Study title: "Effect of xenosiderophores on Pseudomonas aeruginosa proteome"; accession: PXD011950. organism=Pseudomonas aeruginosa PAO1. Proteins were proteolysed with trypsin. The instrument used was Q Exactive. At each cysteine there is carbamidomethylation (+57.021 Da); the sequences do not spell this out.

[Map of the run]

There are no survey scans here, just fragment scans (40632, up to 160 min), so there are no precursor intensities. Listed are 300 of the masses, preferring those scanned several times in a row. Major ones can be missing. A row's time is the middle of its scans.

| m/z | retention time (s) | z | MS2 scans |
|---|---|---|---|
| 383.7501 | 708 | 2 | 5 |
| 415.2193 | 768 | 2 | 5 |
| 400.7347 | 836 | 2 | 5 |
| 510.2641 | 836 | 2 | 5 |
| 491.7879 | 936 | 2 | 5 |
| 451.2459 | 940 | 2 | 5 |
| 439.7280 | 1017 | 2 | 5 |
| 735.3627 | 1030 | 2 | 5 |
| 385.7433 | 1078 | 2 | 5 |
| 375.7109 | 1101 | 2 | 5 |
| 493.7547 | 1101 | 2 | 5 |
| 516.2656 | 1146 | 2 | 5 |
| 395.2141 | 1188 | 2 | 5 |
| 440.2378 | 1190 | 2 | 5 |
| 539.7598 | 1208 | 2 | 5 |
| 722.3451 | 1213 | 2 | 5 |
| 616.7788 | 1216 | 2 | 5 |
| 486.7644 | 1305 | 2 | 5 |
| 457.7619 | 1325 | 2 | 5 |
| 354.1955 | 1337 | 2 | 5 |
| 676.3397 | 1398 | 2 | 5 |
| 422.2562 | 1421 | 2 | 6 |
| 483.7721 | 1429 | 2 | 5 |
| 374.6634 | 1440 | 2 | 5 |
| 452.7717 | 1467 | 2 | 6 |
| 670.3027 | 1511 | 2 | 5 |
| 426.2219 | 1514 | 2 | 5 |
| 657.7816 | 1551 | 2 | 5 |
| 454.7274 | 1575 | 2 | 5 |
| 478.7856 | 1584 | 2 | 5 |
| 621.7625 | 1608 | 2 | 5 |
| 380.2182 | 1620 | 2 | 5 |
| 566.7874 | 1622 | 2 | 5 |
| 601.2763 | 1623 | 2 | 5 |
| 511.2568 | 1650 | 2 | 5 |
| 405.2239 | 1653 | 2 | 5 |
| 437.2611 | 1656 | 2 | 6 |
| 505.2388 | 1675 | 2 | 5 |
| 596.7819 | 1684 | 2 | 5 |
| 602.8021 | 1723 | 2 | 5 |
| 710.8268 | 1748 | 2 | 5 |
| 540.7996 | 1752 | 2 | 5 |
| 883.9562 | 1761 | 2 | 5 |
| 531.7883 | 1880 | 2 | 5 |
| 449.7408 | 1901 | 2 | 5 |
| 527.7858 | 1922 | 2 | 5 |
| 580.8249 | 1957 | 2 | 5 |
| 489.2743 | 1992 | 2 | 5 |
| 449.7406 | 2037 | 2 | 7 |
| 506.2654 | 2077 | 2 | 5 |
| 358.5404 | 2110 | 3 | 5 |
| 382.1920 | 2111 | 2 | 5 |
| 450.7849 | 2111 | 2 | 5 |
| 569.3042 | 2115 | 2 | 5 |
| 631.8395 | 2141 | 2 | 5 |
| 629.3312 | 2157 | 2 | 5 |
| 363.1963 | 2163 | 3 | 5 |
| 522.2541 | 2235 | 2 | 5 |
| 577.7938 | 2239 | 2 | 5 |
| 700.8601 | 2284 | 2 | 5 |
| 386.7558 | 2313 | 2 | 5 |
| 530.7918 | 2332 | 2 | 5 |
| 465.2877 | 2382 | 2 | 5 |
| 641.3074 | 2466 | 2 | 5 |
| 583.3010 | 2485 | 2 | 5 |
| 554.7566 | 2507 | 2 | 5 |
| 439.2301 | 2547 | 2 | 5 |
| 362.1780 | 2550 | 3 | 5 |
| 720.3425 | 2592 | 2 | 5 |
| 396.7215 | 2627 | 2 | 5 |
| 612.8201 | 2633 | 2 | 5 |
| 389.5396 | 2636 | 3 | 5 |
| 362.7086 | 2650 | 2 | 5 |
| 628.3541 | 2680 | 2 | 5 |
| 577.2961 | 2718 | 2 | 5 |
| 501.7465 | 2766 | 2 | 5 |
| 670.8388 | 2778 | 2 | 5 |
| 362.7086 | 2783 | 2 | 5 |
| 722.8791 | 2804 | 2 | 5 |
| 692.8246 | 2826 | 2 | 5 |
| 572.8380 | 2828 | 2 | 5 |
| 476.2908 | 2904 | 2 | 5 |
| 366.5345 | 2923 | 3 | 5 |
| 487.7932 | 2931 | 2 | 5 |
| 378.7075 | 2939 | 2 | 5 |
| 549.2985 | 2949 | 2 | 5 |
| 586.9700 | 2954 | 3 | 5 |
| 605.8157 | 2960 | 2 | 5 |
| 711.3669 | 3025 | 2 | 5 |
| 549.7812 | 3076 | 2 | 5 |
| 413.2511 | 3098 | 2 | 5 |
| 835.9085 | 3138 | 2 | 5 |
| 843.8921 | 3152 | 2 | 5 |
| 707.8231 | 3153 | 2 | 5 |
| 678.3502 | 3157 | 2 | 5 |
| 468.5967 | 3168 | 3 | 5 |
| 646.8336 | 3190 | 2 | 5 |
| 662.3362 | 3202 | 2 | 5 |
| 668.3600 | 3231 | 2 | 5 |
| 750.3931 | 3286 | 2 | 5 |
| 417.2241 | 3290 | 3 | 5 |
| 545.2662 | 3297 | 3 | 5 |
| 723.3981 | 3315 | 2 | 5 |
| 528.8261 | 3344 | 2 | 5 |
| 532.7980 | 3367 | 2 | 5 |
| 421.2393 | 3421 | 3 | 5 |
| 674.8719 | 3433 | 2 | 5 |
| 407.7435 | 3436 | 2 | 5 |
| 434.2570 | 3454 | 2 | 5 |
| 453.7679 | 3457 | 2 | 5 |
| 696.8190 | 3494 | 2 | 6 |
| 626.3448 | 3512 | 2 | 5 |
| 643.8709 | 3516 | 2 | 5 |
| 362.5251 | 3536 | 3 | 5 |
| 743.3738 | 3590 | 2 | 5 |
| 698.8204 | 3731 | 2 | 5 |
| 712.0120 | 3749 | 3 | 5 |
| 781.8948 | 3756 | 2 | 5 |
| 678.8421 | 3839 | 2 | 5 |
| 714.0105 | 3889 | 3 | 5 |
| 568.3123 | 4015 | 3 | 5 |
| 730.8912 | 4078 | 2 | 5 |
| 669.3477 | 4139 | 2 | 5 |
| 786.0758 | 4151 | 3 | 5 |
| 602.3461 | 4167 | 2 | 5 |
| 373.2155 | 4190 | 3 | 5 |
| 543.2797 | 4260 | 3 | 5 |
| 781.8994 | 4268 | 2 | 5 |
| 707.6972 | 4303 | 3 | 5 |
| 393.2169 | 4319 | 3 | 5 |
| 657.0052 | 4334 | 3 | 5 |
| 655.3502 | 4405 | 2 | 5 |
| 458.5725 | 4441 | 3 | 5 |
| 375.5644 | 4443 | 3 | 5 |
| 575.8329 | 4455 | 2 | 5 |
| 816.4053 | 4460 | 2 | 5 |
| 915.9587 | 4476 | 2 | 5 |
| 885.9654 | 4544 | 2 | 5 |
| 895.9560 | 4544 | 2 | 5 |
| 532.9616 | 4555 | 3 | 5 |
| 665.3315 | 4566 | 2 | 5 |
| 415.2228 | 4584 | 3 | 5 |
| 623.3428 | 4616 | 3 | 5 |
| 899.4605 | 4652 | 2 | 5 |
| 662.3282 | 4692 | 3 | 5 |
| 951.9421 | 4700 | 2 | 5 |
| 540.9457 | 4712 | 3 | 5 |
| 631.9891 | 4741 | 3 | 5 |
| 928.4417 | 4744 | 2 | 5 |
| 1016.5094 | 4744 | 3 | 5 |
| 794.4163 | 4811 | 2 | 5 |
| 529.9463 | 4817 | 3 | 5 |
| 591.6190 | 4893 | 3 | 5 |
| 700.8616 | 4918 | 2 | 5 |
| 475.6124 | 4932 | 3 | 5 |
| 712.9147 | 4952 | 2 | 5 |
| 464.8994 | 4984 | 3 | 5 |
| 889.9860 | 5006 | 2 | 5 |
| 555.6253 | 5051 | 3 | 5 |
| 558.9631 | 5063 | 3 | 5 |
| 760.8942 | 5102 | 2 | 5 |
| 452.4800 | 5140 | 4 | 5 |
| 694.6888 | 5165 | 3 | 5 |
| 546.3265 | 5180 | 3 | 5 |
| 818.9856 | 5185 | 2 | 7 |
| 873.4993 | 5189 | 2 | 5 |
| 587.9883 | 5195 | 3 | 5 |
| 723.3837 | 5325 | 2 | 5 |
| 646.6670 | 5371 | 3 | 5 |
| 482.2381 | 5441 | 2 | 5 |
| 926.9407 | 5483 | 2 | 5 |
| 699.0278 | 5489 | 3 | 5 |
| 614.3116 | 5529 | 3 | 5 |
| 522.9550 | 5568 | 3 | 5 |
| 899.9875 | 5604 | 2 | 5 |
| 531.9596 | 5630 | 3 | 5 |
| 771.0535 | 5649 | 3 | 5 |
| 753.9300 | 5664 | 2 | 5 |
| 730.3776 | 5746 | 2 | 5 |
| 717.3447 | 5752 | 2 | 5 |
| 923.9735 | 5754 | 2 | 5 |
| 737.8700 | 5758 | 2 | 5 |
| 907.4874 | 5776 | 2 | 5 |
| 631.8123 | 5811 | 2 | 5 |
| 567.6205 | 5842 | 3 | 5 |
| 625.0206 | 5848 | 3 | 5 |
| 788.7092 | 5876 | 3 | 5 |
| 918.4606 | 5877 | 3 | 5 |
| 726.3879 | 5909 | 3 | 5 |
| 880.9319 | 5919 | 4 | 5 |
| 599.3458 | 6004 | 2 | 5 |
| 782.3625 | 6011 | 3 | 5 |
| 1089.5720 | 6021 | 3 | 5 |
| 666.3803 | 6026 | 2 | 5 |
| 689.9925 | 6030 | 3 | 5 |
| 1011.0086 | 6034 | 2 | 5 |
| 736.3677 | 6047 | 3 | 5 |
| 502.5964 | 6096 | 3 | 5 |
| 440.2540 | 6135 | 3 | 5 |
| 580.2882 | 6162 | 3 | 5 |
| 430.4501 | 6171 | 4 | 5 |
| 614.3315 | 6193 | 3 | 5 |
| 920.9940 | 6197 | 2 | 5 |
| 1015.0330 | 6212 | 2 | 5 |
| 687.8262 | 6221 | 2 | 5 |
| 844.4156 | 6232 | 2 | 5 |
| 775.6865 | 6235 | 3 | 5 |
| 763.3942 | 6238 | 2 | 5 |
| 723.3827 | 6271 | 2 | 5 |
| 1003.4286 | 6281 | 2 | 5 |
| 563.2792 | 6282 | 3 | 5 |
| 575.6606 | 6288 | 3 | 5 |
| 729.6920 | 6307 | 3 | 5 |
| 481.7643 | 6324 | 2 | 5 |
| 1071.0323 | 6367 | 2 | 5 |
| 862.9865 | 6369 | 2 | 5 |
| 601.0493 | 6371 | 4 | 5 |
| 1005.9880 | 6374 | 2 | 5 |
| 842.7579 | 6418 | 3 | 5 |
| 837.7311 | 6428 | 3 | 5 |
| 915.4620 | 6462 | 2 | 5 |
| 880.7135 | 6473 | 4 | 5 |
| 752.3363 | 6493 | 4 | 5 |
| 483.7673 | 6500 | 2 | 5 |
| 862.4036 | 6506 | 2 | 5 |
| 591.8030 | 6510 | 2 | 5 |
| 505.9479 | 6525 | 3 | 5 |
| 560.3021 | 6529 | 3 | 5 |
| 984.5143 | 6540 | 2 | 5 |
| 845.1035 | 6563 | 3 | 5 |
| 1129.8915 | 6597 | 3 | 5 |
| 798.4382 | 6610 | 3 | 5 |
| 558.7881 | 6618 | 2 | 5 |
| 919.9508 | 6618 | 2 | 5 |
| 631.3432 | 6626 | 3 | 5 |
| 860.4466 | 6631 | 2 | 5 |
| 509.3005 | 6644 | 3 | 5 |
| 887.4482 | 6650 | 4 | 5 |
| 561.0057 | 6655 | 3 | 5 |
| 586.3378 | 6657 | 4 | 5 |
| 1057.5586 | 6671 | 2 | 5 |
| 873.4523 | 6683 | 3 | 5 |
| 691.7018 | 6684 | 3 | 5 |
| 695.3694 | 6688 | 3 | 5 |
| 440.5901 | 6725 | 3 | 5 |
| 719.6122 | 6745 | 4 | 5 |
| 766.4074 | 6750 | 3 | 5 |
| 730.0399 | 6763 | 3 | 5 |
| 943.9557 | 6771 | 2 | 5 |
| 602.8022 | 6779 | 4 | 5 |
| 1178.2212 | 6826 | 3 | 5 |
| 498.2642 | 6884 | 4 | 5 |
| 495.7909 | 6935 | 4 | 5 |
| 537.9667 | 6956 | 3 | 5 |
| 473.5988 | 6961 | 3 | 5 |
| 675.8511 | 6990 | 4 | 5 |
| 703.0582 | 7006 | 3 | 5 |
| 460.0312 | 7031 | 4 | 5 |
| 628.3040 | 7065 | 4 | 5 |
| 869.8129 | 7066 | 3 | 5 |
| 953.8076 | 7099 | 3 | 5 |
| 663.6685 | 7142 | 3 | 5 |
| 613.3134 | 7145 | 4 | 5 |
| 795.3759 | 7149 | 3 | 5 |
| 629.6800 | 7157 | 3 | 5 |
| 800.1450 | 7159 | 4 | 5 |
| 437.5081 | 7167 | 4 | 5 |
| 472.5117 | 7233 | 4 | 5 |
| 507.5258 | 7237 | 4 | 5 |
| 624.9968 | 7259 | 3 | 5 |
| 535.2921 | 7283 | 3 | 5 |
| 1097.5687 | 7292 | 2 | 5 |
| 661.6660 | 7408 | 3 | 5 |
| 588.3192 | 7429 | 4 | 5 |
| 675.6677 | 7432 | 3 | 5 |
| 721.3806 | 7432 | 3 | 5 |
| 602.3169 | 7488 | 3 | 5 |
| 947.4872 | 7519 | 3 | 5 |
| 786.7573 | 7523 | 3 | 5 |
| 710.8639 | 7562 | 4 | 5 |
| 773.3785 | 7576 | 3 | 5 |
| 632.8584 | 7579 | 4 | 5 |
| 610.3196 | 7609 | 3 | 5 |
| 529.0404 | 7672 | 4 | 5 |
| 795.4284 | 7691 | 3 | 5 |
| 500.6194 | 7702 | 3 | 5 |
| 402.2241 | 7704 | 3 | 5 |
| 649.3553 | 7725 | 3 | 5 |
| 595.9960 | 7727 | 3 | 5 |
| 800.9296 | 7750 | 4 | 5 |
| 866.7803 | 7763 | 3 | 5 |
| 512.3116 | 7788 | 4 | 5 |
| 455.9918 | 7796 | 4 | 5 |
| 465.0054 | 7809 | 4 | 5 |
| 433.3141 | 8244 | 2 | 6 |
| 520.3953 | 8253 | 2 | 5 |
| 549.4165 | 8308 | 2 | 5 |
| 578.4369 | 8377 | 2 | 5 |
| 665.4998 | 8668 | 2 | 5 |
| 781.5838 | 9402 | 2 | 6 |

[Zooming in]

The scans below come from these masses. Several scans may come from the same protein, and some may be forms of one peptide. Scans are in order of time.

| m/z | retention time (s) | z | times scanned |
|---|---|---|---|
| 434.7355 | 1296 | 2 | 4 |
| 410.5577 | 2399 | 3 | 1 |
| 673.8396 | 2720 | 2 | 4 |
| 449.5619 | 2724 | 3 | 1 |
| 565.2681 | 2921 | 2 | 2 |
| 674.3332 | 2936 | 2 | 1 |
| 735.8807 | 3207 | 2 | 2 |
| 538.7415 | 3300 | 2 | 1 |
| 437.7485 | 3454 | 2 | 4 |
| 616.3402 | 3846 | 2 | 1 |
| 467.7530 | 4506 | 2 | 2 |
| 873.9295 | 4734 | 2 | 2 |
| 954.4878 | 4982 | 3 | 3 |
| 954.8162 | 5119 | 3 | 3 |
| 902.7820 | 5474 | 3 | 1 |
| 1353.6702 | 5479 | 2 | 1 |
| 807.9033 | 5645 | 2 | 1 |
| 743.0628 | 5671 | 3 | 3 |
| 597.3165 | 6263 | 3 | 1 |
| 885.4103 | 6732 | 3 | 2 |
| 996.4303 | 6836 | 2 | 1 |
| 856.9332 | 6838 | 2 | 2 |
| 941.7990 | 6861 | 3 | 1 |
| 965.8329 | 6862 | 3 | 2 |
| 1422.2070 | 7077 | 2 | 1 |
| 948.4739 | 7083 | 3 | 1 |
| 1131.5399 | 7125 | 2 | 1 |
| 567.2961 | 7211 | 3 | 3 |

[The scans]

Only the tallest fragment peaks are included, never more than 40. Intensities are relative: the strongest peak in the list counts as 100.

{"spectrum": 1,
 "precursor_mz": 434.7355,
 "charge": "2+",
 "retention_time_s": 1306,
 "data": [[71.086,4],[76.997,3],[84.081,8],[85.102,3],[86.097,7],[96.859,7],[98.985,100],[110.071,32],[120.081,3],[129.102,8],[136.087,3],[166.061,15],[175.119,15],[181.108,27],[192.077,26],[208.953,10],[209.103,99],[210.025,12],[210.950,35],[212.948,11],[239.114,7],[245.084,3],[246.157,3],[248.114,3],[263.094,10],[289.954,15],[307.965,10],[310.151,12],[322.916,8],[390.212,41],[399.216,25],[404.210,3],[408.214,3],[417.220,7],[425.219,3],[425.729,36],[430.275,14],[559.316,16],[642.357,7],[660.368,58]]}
Fragment annotation: 175.12 y1, 246.16 y2, 430.28 y4, 559.32 y5, 660.37 y6, 399.22 y7++, 209.10 b2, 310.15 b3, 642.36 y6-H2O, 390.21 y7-H2O++, 181.11 a2, 425.73 p-H2O++, 239.11 internal HT, 86.10 imm L/I, 110.07 imm H
Possible sequences:
1. AHTELAAR (very strong, 99%)
From: Quinone oxidoreductase (qor, P43903)

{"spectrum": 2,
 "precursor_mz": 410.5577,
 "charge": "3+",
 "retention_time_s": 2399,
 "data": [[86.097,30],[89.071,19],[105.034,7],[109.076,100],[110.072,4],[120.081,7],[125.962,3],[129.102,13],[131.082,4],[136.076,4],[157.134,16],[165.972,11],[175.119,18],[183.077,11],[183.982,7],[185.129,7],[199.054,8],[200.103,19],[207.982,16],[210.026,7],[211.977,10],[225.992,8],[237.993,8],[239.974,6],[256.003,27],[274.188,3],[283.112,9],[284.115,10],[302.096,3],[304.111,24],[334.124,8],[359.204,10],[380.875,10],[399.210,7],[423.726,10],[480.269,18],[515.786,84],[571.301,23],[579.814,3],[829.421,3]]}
Fragment annotation: 175.12 y1, 359.20 y6++, 423.73 y7++, 480.27 y8++, 515.79 y9++, 579.81 y10++, 200.10 b2, 829.42 y7-NH3, 571.30 y10-NH3++, 183.08 b2-NH3, 86.10 imm L/I
Possible sequences:
1. AQAIETVRGER (very strong, 98%)
From: Glucans biosynthesis glucosyltransferase H (opgH, Q9HUA6)

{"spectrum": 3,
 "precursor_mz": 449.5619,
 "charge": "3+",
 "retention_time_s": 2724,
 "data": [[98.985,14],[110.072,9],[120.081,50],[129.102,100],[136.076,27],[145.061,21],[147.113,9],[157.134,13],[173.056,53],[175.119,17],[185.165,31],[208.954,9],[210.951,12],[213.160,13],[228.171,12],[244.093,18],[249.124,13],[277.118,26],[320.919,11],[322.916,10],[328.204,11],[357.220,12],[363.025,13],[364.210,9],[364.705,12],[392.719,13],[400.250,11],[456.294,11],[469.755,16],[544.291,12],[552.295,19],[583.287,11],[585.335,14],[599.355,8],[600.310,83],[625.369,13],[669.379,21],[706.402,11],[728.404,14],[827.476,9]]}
Fragment annotation: 147.11 y1, 600.31 y6, 728.40 y7, 364.71 y7++, 827.48 y8, 552.30 y10++, 173.06 b2, 244.09 b3, 129.10 y1-H2O, 583.29 y6-NH3, 469.76 y9-H2O++, 145.06 a2, 120.08 imm F
Possible sequences:
1. DGAFEVKPANNGK (very strong, 99%)
From: UPF0339 protein PA0329 (PA0329, Q9I6G2)

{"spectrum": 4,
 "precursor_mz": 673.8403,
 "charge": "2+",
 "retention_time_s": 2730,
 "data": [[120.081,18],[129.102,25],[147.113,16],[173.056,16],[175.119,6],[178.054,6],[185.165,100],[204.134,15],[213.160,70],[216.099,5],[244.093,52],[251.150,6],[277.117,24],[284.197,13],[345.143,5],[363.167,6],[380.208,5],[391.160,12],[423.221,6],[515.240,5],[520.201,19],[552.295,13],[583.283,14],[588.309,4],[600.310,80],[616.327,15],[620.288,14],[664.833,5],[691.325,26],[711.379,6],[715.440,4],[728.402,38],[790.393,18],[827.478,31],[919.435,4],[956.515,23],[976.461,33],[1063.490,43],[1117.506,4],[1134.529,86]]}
Same neutral mass as scan 3, at another charge and at about the same time. Recurring here: scan 3's b2, b3, y1, y6, y7, y8 and y10++.
Fragment annotation: 147.11 y1, 204.13 y2, 600.31 y6, 728.40 y7, 827.48 y8, 956.52 y9, 552.30 y10++, 616.33 y12++, 173.06 b2, 244.09 b3, 391.16 b4, 520.20 b5, 129.10 y1-H2O, 583.28 y6-NH3, 711.38 y7-NH3, 216.10 a3, 363.17 a4, 664.83 p-H2O++, 277.12 internal FE, 120.08 imm F
Possible sequences:
1. DGAFEVKPANNGK (very strong, 99%)
From: UPF0339 protein PA0329 (PA0329, Q9I6G2)
Probably mixed in: VIASGEVASQEEK (2+, m/z 673.84): 213.16 b2, 284.20 b3, 620.29 y5, 691.33 y6, 790.39 y7, 919.44 y8, 976.46 y9, 1063.49 y10, 1134.53 y11

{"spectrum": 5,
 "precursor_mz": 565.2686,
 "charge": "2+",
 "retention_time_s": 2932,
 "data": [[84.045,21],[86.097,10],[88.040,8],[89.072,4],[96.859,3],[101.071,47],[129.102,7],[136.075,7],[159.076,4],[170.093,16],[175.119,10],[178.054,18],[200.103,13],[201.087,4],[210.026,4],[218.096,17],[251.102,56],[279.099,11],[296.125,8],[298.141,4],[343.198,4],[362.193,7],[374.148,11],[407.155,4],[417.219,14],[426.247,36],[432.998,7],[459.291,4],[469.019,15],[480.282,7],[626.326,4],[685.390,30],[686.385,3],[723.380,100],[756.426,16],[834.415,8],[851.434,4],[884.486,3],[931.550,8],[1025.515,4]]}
Fragment annotation: 175.12 y1, 426.25 y4, 626.33 y6, 723.38 y7, 362.19 y7++, 851.43 y8, 279.10 b2, 407.16 b3, 834.42 y8-NH3, 417.22 y8-H2O++, 88.04 a1, 251.10 a2, 201.09 internal AE, 298.14 internal PAE, 84.05 imm E-H2O, 101.07 imm Q, 136.08 imm Y
Possible sequences:
1. DYQPAEPGPR (very strong, 99%)
From: Quinone oxidoreductase (qor, P43903)
Probably mixed in: NMQAPEAVAAK (2+, m/z 565.29): 374.15 b3, 459.29 y5, 685.39 y7, 756.43 y8, 884.49 y9

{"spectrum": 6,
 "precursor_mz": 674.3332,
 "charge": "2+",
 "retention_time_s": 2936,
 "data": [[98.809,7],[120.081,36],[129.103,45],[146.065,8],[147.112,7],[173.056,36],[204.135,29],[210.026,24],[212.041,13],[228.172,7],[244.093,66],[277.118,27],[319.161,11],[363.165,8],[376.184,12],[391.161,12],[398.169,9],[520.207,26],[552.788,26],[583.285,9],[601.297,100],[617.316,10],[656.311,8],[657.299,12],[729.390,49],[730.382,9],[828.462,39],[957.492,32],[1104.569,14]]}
Compared with scan 4, this peptide measures about 0.99 Da heavier. Shared peaks include scan 4's b2, b3, b4, b5, y1 and y2. Shifted by that mass, divided by the ion's charge: that scan's y6 to 601.30, y7 to 729.39, y8 to 828.46, y9 to 957.49, y10++ to 552.79.
Fragment annotation: 147.11 y1, 204.14 y2, 319.16 y3, 601.30 y6, 729.39 y7, 828.46 y8, 957.49 y9, 1104.57 y10, 552.79 y10++, 173.06 b2, 244.09 b3, 391.16 b4, 520.21 b5, 129.10 y1-H2O, 363.17 a4, 228.17 internal VK, 277.12 internal FE, 376.18 internal FEV, 398.17 internal PANN[Deamidated], 120.08 imm F
Possible sequences:
1. DGAFEVKPANN[Deamidated]GK (very strong, 98%)
From: UPF0339 protein PA0329 (PA0329, Q9I6G2)

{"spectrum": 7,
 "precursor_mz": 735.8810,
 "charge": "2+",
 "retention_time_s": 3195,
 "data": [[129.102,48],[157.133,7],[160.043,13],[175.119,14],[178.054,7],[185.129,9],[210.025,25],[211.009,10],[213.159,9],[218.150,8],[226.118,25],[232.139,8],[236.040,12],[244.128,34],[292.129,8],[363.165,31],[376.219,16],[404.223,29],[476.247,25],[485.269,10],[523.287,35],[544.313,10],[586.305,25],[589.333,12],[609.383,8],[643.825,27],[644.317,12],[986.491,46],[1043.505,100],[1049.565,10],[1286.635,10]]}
Fragment annotation: 175.12 y1, 404.22 y4, 986.49 y9, 1043.51 y10, 586.31 y11++, 1286.64 y12, 643.83 y12++, 185.13 b2, 485.27 b5, 157.13 a2, 244.13 internal DK
Possible sequences:
1. AIDKGPEQLDGATR (strong, 90%)
From: Glucans biosynthesis glucosyltransferase H (opgH, Q9HUA6)

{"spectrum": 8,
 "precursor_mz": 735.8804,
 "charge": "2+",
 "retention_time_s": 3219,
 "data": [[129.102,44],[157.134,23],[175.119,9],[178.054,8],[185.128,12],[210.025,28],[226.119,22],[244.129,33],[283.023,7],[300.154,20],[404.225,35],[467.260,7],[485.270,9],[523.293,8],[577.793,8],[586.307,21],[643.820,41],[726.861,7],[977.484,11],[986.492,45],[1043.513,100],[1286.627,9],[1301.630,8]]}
Same precursor as scan 7 and at about the same time. Shared peaks include scan 7's b5, y1, y4, y9, y10, y11++, y12 and y12++.
Fragment annotation: 175.12 y1, 404.23 y4, 986.49 y9, 1043.51 y10, 586.31 y11++, 1286.63 y12, 643.82 y12++, 185.13 b2, 300.15 b3, 485.27 b5, 577.79 y11-NH3++, 467.26 b5-H2O, 157.13 a2, 244.13 internal DK
Possible sequences:
1. AIDKGPEQLDGATR (strong, 90%)
From: Glucans biosynthesis glucosyltransferase H (opgH, Q9HUA6)

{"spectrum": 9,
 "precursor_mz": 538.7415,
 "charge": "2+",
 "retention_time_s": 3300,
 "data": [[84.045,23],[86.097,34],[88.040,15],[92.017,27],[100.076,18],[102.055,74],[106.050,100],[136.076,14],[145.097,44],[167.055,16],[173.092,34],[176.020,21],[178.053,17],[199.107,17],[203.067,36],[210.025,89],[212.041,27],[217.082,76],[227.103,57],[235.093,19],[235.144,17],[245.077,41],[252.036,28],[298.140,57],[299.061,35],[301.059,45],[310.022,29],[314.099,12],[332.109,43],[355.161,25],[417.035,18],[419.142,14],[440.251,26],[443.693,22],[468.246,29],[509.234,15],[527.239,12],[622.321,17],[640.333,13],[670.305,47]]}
Fragment annotation: 106.05 y1, 235.09 y2, 173.09 b2, 527.24 b6, 640.33 b7, 88.04 y1-H2O, 217.08 y2-H2O, 332.11 y3-H2O, 419.14 y4-H2O, 509.23 b6-H2O, 622.32 b7-H2O, 145.10 a2, 298.14 internal PEA, 355.16 internal PEAG, 468.25 internal PEAGL, 84.05 imm E-H2O, 86.10 imm L/I, 102.06 imm E
Possible sequences:
1. ATPEAGLSDES (very strong, 99%)
From: UPF0339 protein PA0329 (PA0329, Q9I6G2)

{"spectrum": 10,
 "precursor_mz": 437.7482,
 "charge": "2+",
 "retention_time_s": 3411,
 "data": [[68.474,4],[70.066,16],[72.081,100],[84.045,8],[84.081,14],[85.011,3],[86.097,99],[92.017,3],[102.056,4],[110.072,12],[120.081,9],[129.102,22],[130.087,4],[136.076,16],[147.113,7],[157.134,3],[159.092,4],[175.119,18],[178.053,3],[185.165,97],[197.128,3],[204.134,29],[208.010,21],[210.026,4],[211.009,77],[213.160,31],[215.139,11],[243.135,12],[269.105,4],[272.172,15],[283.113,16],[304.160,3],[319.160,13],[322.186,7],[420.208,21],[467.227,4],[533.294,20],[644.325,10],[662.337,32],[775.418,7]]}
Fragment annotation: 147.11 y1, 204.13 y2, 319.16 y3, 420.21 y4, 533.29 y5, 662.34 y6, 775.42 y7, 213.16 b2, 129.10 y1-H2O, 130.09 y1-NH3, 644.33 y6-H2O, 185.17 a2, 197.13 internal LT-H2O, 215.14 internal LT, 243.14 internal LE, 72.08 imm V, 84.05 imm E-H2O, 84.08 imm K-NH3, 86.10 imm L/I, 102.06 imm E
Possible sequences:
1. VLELTDGK (very strong, 99%)
From: Quinone oxidoreductase (qor, P43903)

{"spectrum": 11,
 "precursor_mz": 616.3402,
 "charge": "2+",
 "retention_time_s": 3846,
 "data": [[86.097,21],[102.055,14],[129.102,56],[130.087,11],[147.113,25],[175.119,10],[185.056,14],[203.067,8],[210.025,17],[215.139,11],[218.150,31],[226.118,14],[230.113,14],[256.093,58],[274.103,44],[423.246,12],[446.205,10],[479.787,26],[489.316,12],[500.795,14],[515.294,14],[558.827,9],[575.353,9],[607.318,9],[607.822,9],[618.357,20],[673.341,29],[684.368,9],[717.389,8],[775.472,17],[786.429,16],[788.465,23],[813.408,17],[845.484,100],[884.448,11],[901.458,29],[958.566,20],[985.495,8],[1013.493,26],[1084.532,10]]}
Fragment annotation: 147.11 y1, 489.32 y4, 618.36 y5, 788.47 y7, 845.48 y8, 423.25 y8++, 958.57 y9, 479.79 y9++, 558.83 y11++, 203.07 b2, 274.10 b3, 129.10 y1-H2O, 130.09 y1-NH3, 185.06 b2-H2O, 256.09 b3-H2O, 607.82 p-NH3++, 86.10 imm L/I, 102.06 imm E
Possible sequences:
1. DSALGGIESVRK (strong, 90%)
From: UPF0339 protein PA0329 (PA0329, Q9I6G2)
Probably mixed in: RVEAEVEAEAK (2+, m/z 615.82): 218.15 y2, 684.37 b6, 813.41 b7, 884.45 b8, 1013.49 b9, 1084.53 b10

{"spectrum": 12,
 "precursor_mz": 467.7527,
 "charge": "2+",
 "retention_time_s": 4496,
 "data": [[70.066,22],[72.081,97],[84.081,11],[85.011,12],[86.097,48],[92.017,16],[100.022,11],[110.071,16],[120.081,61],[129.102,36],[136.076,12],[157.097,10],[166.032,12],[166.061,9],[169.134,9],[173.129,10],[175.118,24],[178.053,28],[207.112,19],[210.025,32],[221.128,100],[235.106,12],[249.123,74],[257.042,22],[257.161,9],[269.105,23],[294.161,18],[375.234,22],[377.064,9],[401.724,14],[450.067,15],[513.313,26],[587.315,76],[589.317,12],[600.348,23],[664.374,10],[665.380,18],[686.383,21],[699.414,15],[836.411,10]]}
Fragment annotation: 175.12 y1, 375.23 y3, 587.32 y5, 294.16 y5++, 686.38 y6, 249.12 b2, 221.13 a2, 70.07 imm P, 72.08 imm V, 86.10 imm L/I, 120.08 imm F
Possible sequences:
1. TFVPDSLR (very strong, 99%)
From: N-acetyltransferase domain-containing protein (PA1749, Q9I2Y8)

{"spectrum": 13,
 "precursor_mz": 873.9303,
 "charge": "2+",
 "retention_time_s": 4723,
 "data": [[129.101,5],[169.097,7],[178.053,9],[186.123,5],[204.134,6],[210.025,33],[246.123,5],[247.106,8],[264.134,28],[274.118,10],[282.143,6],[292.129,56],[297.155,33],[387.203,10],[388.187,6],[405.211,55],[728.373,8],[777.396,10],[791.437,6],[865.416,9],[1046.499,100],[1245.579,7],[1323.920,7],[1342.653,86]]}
Fragment annotation: 204.13 y2, 777.40 y7, 1046.50 y10, 1245.58 y12, 1342.65 y13, 728.37 y14++, 292.13 b2, 405.21 b3, 129.10 y1-H2O, 186.12 y2-H2O, 274.12 b2-H2O, 387.20 b3-H2O, 388.19 b3-NH3, 264.13 a2, 865.42 p-NH3++, 169.10 internal PA, 297.16 internal PAQ
Possible sequences:
1. QYLPAQPGDIETTEGK (strong, 90%)
From: tRNA-specific 2-thiouridylase MnmA (mnmA, Q9I0L2)

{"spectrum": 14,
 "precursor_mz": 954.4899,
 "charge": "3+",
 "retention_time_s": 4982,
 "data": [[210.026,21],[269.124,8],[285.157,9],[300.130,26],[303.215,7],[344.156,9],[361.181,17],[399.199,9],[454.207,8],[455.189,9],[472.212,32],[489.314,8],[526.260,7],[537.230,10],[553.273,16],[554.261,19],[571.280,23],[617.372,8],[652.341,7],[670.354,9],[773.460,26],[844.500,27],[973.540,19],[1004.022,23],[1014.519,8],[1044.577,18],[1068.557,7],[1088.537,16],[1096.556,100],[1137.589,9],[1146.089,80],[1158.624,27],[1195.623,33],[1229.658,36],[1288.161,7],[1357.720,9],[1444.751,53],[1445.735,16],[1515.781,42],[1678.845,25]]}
Fragment annotation: 303.22 y2, 489.31 y4, 617.37 y5, 773.46 y7, 844.50 y8, 973.54 y9, 1044.58 y10, 1158.62 y11, 1229.66 y12, 1357.72 y13, 1444.75 y14, 1515.78 y15, 1678.85 y16, 1004.02 y19++, 1096.56 y21++, 1146.09 y22++, 1195.62 y23++, 1288.16 y25++, 344.16 b4, 472.21 b5, 571.28 b6, 670.35 b7, 1137.59 y22-NH3++, 269.12 b3-H2O, 454.21 b5-H2O, 455.19 b5-NH3, 553.27 b6-H2O, 554.26 b6-NH3, 652.34 b7-H2O, 285.16 internal GQV, 300.13 internal NGQ, 399.20 internal NGQV
Possible sequences:
1. ATNGQVVGQSQLYASQANAEAGVQSVKR (very strong, 99%)
From: UPF0339 protein PA0329 (PA0329, Q9I6G2)

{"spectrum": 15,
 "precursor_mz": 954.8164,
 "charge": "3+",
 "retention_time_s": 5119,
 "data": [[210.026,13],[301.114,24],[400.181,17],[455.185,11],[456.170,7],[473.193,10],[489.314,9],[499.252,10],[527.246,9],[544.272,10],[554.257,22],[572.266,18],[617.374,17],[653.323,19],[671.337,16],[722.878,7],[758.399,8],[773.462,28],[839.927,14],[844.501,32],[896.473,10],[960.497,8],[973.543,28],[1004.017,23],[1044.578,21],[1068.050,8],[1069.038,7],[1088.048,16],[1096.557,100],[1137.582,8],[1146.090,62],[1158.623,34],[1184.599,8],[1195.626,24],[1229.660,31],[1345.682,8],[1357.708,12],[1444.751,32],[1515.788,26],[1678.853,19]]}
Compared with scan 14, this peptide measures about 0.98 Da heavier. Recurring here: that scan's y13, y14, y15, y16, y19++, y21++, y22++ and y23++. Shifted by that mass: scan 14's b6 to 572.27, b7 to 671.34.
Fragment annotation: 489.31 y4, 617.37 y5, 773.46 y7, 844.50 y8, 973.54 y9, 1044.58 y10, 1158.62 y11, 1229.66 y12, 1357.71 y13, 1444.75 y14, 722.88 y14++, 1515.79 y15, 758.40 y15++, 1678.85 y16, 839.93 y16++, 896.47 y17++, 960.50 y18++, 1004.02 y19++, 1068.05 y20++, 1096.56 y21++, 1146.09 y22++, 1195.63 y23++, 1345.68 y26++, 572.27 b6, 671.34 b7, 1184.60 b12, 1088.05 y21-NH3++, 1137.58 y22-NH3++, 455.19 b5-H2O, 456.17 b5-NH3, 554.26 b6-H2O, 653.32 b7-H2O, 544.27 a6, 301.11 internal N[Deamidated]GQ, 400.18 internal N[Deamidated]GQV
Possible sequences:
1. ATN[Deamidated]GQVVGQSQLYASQANAEAGVQSVKR (strong, 95%)
From: UPF0339 protein PA0329 (PA0329, Q9I6G2)

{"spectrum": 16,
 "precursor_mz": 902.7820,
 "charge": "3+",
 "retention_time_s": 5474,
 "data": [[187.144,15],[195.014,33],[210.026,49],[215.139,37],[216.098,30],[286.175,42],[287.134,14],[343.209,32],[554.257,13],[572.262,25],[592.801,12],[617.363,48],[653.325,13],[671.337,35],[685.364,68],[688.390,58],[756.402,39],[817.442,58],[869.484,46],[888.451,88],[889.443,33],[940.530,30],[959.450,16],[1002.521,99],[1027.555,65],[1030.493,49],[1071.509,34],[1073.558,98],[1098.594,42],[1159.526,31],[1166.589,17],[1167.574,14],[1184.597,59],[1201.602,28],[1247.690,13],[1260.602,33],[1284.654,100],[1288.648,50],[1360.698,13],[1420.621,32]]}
Against scan 15, this peptide measures about 156.10 Da lighter. Shared peaks include that scan's b6, b7 and b12. Shifted by that mass: scan 15's y7 to 617.36 (y6 here), y8 to 688.39 (y7 here), y9 to 817.44 (y8 here), y11 to 1002.52 (y10 here), y12 to 1073.56 (y11 here).
Fragment annotation: 617.36 y6, 688.39 y7, 817.44 y8, 1002.52 y10, 1073.56 y11, 1201.60 y12, 1288.65 y13, 572.26 b6, 671.34 b7, 1071.51 b11, 1184.60 b12, 592.80 y12-NH3++, 554.26 b6-H2O, 653.33 b7-H2O, 1166.59 b12-H2O, 1167.57 b12-NH3, 216.10 internal QS, 287.13 internal ASQ
Possible sequences:
1. ATN[Deamidated]GQVVGQSQLYASQANAEAGVQSVK (moderate, 75%)
2. ATNGQ[Deamidated]VVGQSQLYASQANAEAGVQSVK (very weak, 15%)
Too few site-determining ions to place the modification firmly.
From: UPF0339 protein PA0329 (PA0329, Q9I6G2)

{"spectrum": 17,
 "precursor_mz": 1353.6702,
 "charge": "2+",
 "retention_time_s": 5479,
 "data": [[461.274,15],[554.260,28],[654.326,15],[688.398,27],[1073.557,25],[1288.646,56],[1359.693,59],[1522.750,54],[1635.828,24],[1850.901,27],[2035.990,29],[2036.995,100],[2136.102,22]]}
Compared with scan 15, this peptide measures about 156.10 Da lighter. Shifted by that mass: scan 15's y5 to 461.27 (y4 here), y8 to 688.40 (y7 here), y12 to 1073.56 (y11 here), y14 to 1288.65 (y13 here), y15 to 1359.69 (y14 here).
Fragment annotation: 461.27 y4, 688.40 y7, 1073.56 y11, 1288.65 y13, 1359.69 y14, 1522.75 y15, 1635.83 y16, 1850.90 y18, 2035.99 y20, 554.26 b6-H2O
Possible sequences:
1. ATN[Deamidated]GQVVGQSQLYASQANAEAGVQSVK (moderate, 65%)
2. ATNGQVVGQ[Deamidated]SQLYASQANAEAGVQSVK (very weak, 15%)
From: UPF0339 protein PA0329 (PA0329, Q9I6G2), if the peptide is right

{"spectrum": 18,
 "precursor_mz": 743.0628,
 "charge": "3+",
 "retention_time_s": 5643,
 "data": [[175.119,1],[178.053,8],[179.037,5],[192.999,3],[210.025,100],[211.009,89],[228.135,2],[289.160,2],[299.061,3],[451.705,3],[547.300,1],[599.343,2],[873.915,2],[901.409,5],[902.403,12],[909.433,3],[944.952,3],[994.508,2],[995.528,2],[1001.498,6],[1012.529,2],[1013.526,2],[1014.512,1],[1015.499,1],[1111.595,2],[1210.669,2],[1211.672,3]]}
Fragment annotation: no assignments
Possible sequences: no confident match

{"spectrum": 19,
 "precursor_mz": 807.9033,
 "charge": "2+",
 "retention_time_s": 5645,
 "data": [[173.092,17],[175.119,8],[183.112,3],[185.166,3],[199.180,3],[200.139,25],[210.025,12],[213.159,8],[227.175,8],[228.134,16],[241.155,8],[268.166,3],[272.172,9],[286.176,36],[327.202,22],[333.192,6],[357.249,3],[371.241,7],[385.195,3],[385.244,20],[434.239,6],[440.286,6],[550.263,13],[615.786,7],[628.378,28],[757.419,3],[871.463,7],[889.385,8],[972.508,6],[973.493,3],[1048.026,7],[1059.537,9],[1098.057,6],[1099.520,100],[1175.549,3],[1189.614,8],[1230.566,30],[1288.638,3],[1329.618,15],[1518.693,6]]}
Fragment annotation: 175.12 y1, 272.17 y2, 371.24 y3, 889.39 y7, 1099.52 y9, 550.26 y9++, 1230.57 y10, 615.79 y10++, 1329.62 y11, 173.09 b2, 286.18 b3, 385.24 b4, 268.17 b3-H2O, 357.25 a4, 185.17 internal IV-CO, 213.16 internal IV
Possible sequences:
1. TAIVMPICNEDVPR (very strong, 99%)
From: Glucans biosynthesis glucosyltransferase H (opgH, Q9HUA6)
Probably mixed in: NLVIIGGHVTDNESTNEPSGVIR (3+, m/z 807.75): 228.13 b2, 327.20 b3, 440.29 b4, 628.38 y6, 757.42 y7, 871.46 y8, 972.51 y9, 1059.54 y10

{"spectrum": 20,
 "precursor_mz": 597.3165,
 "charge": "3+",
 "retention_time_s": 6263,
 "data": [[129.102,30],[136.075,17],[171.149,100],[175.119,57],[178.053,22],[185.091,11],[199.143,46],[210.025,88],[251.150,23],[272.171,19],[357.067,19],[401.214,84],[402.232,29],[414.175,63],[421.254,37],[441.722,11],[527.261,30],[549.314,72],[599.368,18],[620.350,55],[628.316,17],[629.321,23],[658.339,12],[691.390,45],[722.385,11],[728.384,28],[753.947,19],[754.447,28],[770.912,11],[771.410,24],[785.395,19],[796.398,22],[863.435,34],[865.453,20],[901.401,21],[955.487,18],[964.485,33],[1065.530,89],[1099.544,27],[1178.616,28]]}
Fragment annotation: 175.12 y1, 421.25 y3, 549.31 y4, 620.35 y5, 691.39 y6, 863.44 y8, 964.49 y9, 1065.53 y10, 1178.62 y11, 658.34 y12++, 796.40 y14++, 199.14 b2, 1099.54 b10, 171.15 a2, 251.15 internal HI, 414.18 internal FEH, 527.26 internal FEHI
Possible sequences:
1. VVFEHITTGDAAQFVR (strong, 90%)
From: Dihydroorotase (pyrC, P72170)

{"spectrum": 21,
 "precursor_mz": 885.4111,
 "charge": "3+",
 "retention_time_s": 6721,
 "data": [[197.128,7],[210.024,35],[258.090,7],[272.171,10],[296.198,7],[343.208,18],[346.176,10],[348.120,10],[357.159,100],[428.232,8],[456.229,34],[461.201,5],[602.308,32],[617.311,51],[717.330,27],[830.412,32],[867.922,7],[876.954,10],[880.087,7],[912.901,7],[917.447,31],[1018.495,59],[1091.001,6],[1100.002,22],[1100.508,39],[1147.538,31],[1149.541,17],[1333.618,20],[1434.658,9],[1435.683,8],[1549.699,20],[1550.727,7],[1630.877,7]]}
Fragment annotation: 272.17 y2, 343.21 y3, 602.31 y5, 717.33 y6, 830.41 y7, 917.45 y8, 1018.50 y9, 1147.54 y10, 1333.62 y11, 1434.66 y12, 1549.70 y13, 1100.00 y19++, 1149.54 y20++, 258.09 b2, 357.16 b3, 456.23 b4, 912.90 b16++, 1091.00 y19-H2O++, 428.23 a4, 197.13 internal PV, 296.20 internal PVV, 1100.51 y19++ 13C
Possible sequences:
1. CPVVYDSVGKDTWETSLDCVAPR (very strong, 99%)
From: Quinone oxidoreductase (qor, P43903)

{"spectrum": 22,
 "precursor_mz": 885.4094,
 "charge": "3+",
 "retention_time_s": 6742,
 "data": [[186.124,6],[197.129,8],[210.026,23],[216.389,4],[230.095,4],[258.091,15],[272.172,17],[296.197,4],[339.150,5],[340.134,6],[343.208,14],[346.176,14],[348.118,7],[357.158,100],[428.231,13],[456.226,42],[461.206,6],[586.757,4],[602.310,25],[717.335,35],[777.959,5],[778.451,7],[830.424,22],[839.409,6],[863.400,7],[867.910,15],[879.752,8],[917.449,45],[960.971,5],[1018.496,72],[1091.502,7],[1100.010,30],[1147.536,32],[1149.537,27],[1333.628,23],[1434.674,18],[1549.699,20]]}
The same precursor as scan 21 and at about the same time. Shared peaks include that scan's y8, y9, y10, y11, y12, y13, y19++ and y20++.
Fragment annotation: 272.17 y2, 343.21 y3, 602.31 y5, 717.34 y6, 830.42 y7, 917.45 y8, 1018.50 y9, 1147.54 y10, 1333.63 y11, 1434.67 y12, 1549.70 y13, 839.41 y14++, 867.91 y15++, 960.97 y17++, 1100.01 y19++, 1149.54 y20++, 258.09 b2, 357.16 b3, 456.23 b4, 1091.50 y19-NH3++, 339.15 b3-H2O, 230.10 a2, 428.23 a4, 879.75 p-NH3+++, 186.12 internal GK, 197.13 internal PV, 296.20 internal PVV
Possible sequences:
1. CPVVYDSVGKDTWETSLDCVAPR (very strong, 99%)
From: Quinone oxidoreductase (qor, P43903)

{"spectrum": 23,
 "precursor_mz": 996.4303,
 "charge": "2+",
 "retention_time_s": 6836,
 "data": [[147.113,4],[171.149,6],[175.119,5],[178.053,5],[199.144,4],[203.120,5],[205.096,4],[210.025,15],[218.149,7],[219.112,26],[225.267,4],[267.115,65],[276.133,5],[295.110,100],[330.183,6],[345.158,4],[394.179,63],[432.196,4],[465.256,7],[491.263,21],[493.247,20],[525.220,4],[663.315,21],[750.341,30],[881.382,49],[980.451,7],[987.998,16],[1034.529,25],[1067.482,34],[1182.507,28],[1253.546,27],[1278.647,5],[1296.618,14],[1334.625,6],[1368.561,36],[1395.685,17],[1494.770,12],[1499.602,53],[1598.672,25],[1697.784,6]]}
Fragment annotation: 147.11 y1, 218.15 y2, 491.26 y4, 663.32 y6, 750.34 y7, 881.38 y8, 980.45 y9, 1067.48 y10, 1182.51 y11, 1253.55 y12, 1368.56 y13, 1499.60 y14, 1598.67 y15, 295.11 b2, 394.18 b3, 493.25 b4, 267.12 a2, 171.15 internal VV-CO, 199.14 internal VV, 330.18 internal MVV, 345.16 internal CLA
Possible sequences:
1. YMVVMDADSVMSGDCLAK (very strong, 99%)
From: Glucans biosynthesis glucosyltransferase H (opgH, Q9HUA6)

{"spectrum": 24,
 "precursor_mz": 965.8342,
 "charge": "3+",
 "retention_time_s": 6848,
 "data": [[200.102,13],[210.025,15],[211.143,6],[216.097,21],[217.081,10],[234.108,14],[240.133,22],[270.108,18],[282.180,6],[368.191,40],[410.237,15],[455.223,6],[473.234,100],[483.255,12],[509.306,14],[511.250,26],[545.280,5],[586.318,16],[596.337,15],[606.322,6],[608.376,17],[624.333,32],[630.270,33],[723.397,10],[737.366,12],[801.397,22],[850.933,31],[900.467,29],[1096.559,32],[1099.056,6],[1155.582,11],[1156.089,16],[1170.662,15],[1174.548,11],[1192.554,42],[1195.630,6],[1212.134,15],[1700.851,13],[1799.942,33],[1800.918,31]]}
Fragment annotation: 234.11 y2, 473.23 y5, 586.32 y6, 1096.56 y12, 1195.63 y13, 630.27 b6, 1192.55 b12, 737.37 b15++, 801.40 b16++, 1700.85 b17, 850.93 b17++, 1799.94 b18, 900.47 b18++, 1099.06 b23++, 1155.58 b24++, 1212.13 b25++, 216.10 y2-H2O, 217.08 y2-NH3, 455.22 y5-H2O, 1174.55 b12-H2O, 200.10 internal AQ, 211.14 internal PL, 240.13 internal PAA, 270.11 internal PGD, 282.18 internal PLA, 368.19 internal PAAQ, 410.24 internal PLAQ, 509.31 internal PLAQV, 511.25 internal PGDAGL, 608.38 internal PLAQVV, 1156.09 b24++ 13C
Possible sequences:
1. KAEADDPHAASVPLAQVVPGDAGLLPAAQS (strong, 90%)
From: Glucans biosynthesis glucosyltransferase H (opgH, Q9HUA6)

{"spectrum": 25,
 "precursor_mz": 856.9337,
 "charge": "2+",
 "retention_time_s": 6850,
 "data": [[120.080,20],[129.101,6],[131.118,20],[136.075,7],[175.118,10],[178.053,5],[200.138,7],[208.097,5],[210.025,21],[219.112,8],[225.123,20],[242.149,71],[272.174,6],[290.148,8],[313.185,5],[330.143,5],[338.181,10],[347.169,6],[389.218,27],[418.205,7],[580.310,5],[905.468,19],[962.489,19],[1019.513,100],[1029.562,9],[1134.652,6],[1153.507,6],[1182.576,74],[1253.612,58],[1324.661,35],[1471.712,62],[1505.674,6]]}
Fragment annotation: 175.12 y1, 338.18 y2, 580.31 y4, 962.49 y8, 1019.51 y9, 1182.58 y10, 1253.61 y11, 1324.66 y12, 1471.71 y13, 242.15 b2, 389.22 b3, 225.12 b2-NH3, 219.11 internal FA, 290.15 internal FAA, 347.17 internal QFA, 418.21 internal QFAA, 120.08 imm F, 136.08 imm Y
Possible sequences:
1. IQFAAYGGPEVLEYR (very strong, 99%)
From: Quinone oxidoreductase (qor, P43903)

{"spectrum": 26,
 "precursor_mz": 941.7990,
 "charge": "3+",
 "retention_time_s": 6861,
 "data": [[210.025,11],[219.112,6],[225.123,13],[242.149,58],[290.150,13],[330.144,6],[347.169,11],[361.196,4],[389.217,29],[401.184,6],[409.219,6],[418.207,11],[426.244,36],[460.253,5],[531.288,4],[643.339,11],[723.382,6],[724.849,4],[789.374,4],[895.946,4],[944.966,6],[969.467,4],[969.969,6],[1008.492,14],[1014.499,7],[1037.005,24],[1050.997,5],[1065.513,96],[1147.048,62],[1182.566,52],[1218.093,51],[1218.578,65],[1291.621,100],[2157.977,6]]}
Fragment annotation: 426.24 y4, 723.38 y7, 1014.50 y9, 724.85 y12++, 789.37 y13++, 1008.49 y17++, 1037.01 y18++, 1065.51 y19++, 1147.05 y20++, 1182.57 y21++, 1218.09 y22++, 1291.62 y23++, 242.15 b2, 389.22 b3, 460.25 b4, 531.29 b5, 1051.00 b18++, 409.22 y4-NH3, 225.12 b2-NH3, 219.11 internal FA, 290.15 internal FAA, 347.17 internal QFA, 418.21 internal QFAA
Possible sequences:
1. IQFAAYGGPEVLEYRDYQPAEPGPR (very strong, 99%)
From: Quinone oxidoreductase (qor, P43903)

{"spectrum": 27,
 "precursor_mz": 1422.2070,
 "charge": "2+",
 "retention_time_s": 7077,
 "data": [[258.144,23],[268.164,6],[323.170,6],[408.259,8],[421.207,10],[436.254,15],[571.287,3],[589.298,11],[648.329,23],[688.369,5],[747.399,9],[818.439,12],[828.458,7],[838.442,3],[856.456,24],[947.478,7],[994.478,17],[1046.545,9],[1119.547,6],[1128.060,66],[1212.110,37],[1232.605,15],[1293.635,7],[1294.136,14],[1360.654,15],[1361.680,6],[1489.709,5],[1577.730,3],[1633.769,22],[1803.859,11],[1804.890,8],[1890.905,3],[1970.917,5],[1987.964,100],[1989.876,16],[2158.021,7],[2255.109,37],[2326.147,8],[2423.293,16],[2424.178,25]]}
Fragment annotation: 648.33 y6, 747.40 y7, 818.44 y8, 947.48 y9, 1046.55 y10, 1232.61 y12, 1489.71 y15, 1633.77 y17, 1803.86 y19, 1890.91 y20, 1987.96 y21, 994.48 y21++, 2255.11 y24, 1128.06 y24++, 2326.15 y25, 1212.11 y26++, 1293.64 y27++, 258.14 b3, 421.21 b4, 589.30 b6, 856.46 b9, 1970.92 y21-NH3, 1119.55 y24-NH3++, 571.29 b6-H2O, 838.44 b9-H2O, 828.46 a9, 268.16 internal PGL, 323.17 internal PAPG, 436.25 internal PAPGL, 1294.14 y27++ 13C
Possible sequences:
1. SGLYPAPGLPSGLGSEGAGEVEAVGSEVTR (very strong, 99%)
From: Quinone oxidoreductase (qor, P43903)

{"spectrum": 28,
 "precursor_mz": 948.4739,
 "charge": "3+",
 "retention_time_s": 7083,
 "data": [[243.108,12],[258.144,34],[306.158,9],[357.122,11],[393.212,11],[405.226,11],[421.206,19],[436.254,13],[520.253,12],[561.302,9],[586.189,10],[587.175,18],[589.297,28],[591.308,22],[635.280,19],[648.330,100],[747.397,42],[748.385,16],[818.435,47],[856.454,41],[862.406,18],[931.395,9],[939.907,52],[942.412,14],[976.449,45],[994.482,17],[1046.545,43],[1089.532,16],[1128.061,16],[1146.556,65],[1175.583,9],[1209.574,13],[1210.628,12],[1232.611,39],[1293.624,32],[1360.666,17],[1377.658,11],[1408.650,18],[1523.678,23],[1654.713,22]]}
The same neutral mass as scan 27, in a different charge state and at about the same time. The peaks in common include that scan's y6, y7, y8, y10, y12, y21++, y24++ and y27++.
Fragment annotation: 591.31 y5, 648.33 y6, 747.40 y7, 818.44 y8, 1046.55 y10, 1175.58 y11, 1232.61 y12, 1360.67 y14, 994.48 y21++, 1128.06 y24++, 1293.62 y27++, 258.14 b3, 421.21 b4, 589.30 b6, 856.45 b9, 393.21 a4, 561.30 a6, 436.25 internal PAPGL
Possible sequences:
1. SGLYPAPGLPSGLGSEGAGEVEAVGSEVTR (strong, 90%)
From: Quinone oxidoreductase (qor, P43903)
Probably mixed in: QNMDDFGLNNIDDVMR (2+, m/z 948.92): 243.11 b2, 306.16 y2, 405.23 y3, 520.25 y4, 635.28 y5, 862.41 y7, 976.45 y8, 1089.53 y9, 1146.56 y10, 1408.65 y12, 1523.68 y13, 1654.71 y14

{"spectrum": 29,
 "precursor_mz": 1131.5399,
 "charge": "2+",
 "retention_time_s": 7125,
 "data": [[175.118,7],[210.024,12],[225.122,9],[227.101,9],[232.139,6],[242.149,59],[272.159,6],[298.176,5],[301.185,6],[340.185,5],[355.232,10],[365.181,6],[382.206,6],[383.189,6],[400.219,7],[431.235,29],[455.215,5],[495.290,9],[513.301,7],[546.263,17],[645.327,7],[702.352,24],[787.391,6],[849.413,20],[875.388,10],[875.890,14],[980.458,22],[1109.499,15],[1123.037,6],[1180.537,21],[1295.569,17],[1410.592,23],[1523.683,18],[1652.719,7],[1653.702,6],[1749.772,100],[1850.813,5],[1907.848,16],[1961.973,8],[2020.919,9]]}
Fragment annotation: 175.12 y1, 232.14 y2, 431.24 y4, 546.26 y5, 645.33 y6, 702.35 y7, 849.41 y8, 980.46 y9, 1109.50 y10, 1180.54 y11, 1295.57 y12, 1410.59 y13, 1523.68 y14, 1652.72 y15, 1749.77 y16, 875.39 y16++, 1850.81 y17, 1907.85 y18, 2020.92 y19, 242.15 b2, 355.23 b3, 513.30 b5, 225.12 b2-NH3, 495.29 b5-H2O, 227.10 internal PE, 272.16 internal LGT, 340.19 internal PEL, 400.22 internal QLGT, 455.22 internal PELD, 875.89 y16++ 13C
Possible sequences:
1. LQLGTPELDDAEMFGVDAQGR (very strong, 99%)
From: Glucans biosynthesis glucosyltransferase H (opgH, Q9HUA6)

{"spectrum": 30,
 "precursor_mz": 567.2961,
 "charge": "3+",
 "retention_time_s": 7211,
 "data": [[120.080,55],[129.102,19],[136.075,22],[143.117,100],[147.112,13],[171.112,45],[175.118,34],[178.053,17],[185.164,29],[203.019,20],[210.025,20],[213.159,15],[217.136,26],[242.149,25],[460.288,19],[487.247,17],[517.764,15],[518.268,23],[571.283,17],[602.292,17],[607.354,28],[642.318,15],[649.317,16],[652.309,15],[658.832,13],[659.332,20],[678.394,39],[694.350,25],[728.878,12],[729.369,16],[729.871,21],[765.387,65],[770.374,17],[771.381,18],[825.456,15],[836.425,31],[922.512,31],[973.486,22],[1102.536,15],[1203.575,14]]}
Fragment annotation: 175.12 y1, 652.31 y5, 765.39 y6, 836.43 y7, 973.49 y8, 487.25 y8++, 1102.54 y9, 1203.58 y10, 602.29 y10++, 658.83 y11++, 694.35 y12++, 729.87 y13++, 171.11 b2, 242.15 b3, 143.12 a2, 136.08 imm Y, 659.33 y11++ 13C
Possible sequences:
1. GIAAALTEHALQYADR (very strong, 99%)
From: N-acetyltransferase domain-containing protein (PA1749, Q9I2Y8)
Probably mixed in: VIAYDDTPFAFTALR (3+, m/z 567.29): 213.16 b2, 460.29 y4, 607.35 y5, 678.39 y6, 825.46 y7, 922.51 y8

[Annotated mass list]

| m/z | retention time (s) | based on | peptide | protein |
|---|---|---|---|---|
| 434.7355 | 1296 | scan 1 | AHTELAAR | qor |
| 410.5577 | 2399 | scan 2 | AQAIETVRGER | opgH |
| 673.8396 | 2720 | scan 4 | DGAFEVKPANNGK | PA0329 |
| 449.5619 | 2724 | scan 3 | DGAFEVKPANNGK | PA0329 |
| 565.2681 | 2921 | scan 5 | DYQPAEPGPR | qor |
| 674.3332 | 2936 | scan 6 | DGAFEVKPANN[Deamidated]GK | PA0329 |
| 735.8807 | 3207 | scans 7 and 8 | AIDKGPEQLDGATR | opgH |
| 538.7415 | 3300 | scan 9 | ATPEAGLSDES | PA0329 |
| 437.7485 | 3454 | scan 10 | VLELTDGK | qor |
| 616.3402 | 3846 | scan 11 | DSALGGIESVRK | PA0329 |
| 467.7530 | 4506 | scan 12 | TFVPDSLR | N-acetyltransferase domain-containing protein (Q9I2Y8) |
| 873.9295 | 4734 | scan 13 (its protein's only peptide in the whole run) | QYLPAQPGDIETTEGK | mnmA (rests on one peptide) |
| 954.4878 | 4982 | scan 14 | ATNGQVVGQSQLYASQANAEAGVQSVKR | PA0329 |
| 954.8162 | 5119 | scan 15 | ATN[Deamidated]GQVVGQSQLYASQANAEAGVQSVKR | PA0329 |
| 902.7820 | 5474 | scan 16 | ATN[Deamidated]GQVVGQSQLYASQANAEAGVQSVK (site uncertain) | PA0329 |
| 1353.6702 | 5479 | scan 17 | ATN[Deamidated]GQVVGQSQLYASQANAEAGVQSVK (uncertain) | PA0329, if the peptide is right |
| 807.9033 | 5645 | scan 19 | TAIVMPICNEDVPR | opgH |
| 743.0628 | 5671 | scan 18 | no label | - |
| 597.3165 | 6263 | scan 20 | VVFEHITTGDAAQFVR | pyrC |
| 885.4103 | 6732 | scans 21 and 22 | CPVVYDSVGKDTWETSLDCVAPR | qor |
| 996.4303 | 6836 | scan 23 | YMVVMDADSVMSGDCLAK | opgH |
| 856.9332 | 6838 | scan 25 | IQFAAYGGPEVLEYR | qor |
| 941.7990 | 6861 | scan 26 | IQFAAYGGPEVLEYRDYQPAEPGPR | qor |
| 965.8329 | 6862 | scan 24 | KAEADDPHAASVPLAQVVPGDAGLLPAAQS | opgH |
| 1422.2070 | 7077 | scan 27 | SGLYPAPGLPSGLGSEGAGEVEAVGSEVTR | qor |
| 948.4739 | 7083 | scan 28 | SGLYPAPGLPSGLGSEGAGEVEAVGSEVTR | qor |
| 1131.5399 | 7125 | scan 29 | LQLGTPELDDAEMFGVDAQGR | opgH |
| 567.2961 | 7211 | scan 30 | GIAAALTEHALQYADR | N-acetyltransferase domain-containing protein (Q9I2Y8) |

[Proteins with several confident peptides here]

- Scans 1, 5, 10, 21, 22, 25, 26, 27 and 28: 7 peptides of Quinone oxidoreductase (qor, P43903). These scans cover residues 5-29, 49-78, 201-208, 210-232 and 308-315 of its 325 residues.
- Scans 2, 7, 8, 19, 23, 24 and 29: 6 peptides of Glucans biosynthesis glucosyltransferase H (opgH, Q9HUA6). These scans cover residues 64-84, 247-260, 344-361, 774-784, 788-801 and 832-861 of its 861 residues.
- Scans 3, 4, 6, 9, 11, 14, 15 and 16: 5 peptides of UPF0339 protein PA0329 (PA0329, Q9I6G2). These scans cover residues 37-48, 53-65 and 72-110 of its 110 residues. Scan 17 may belong here too.
- Scans 12 and 30: 2 peptides of N-acetyltransferase domain-containing protein (PA1749, Q9I2Y8). These scans cover residues 109-116 and 119-134 of its 161 residues.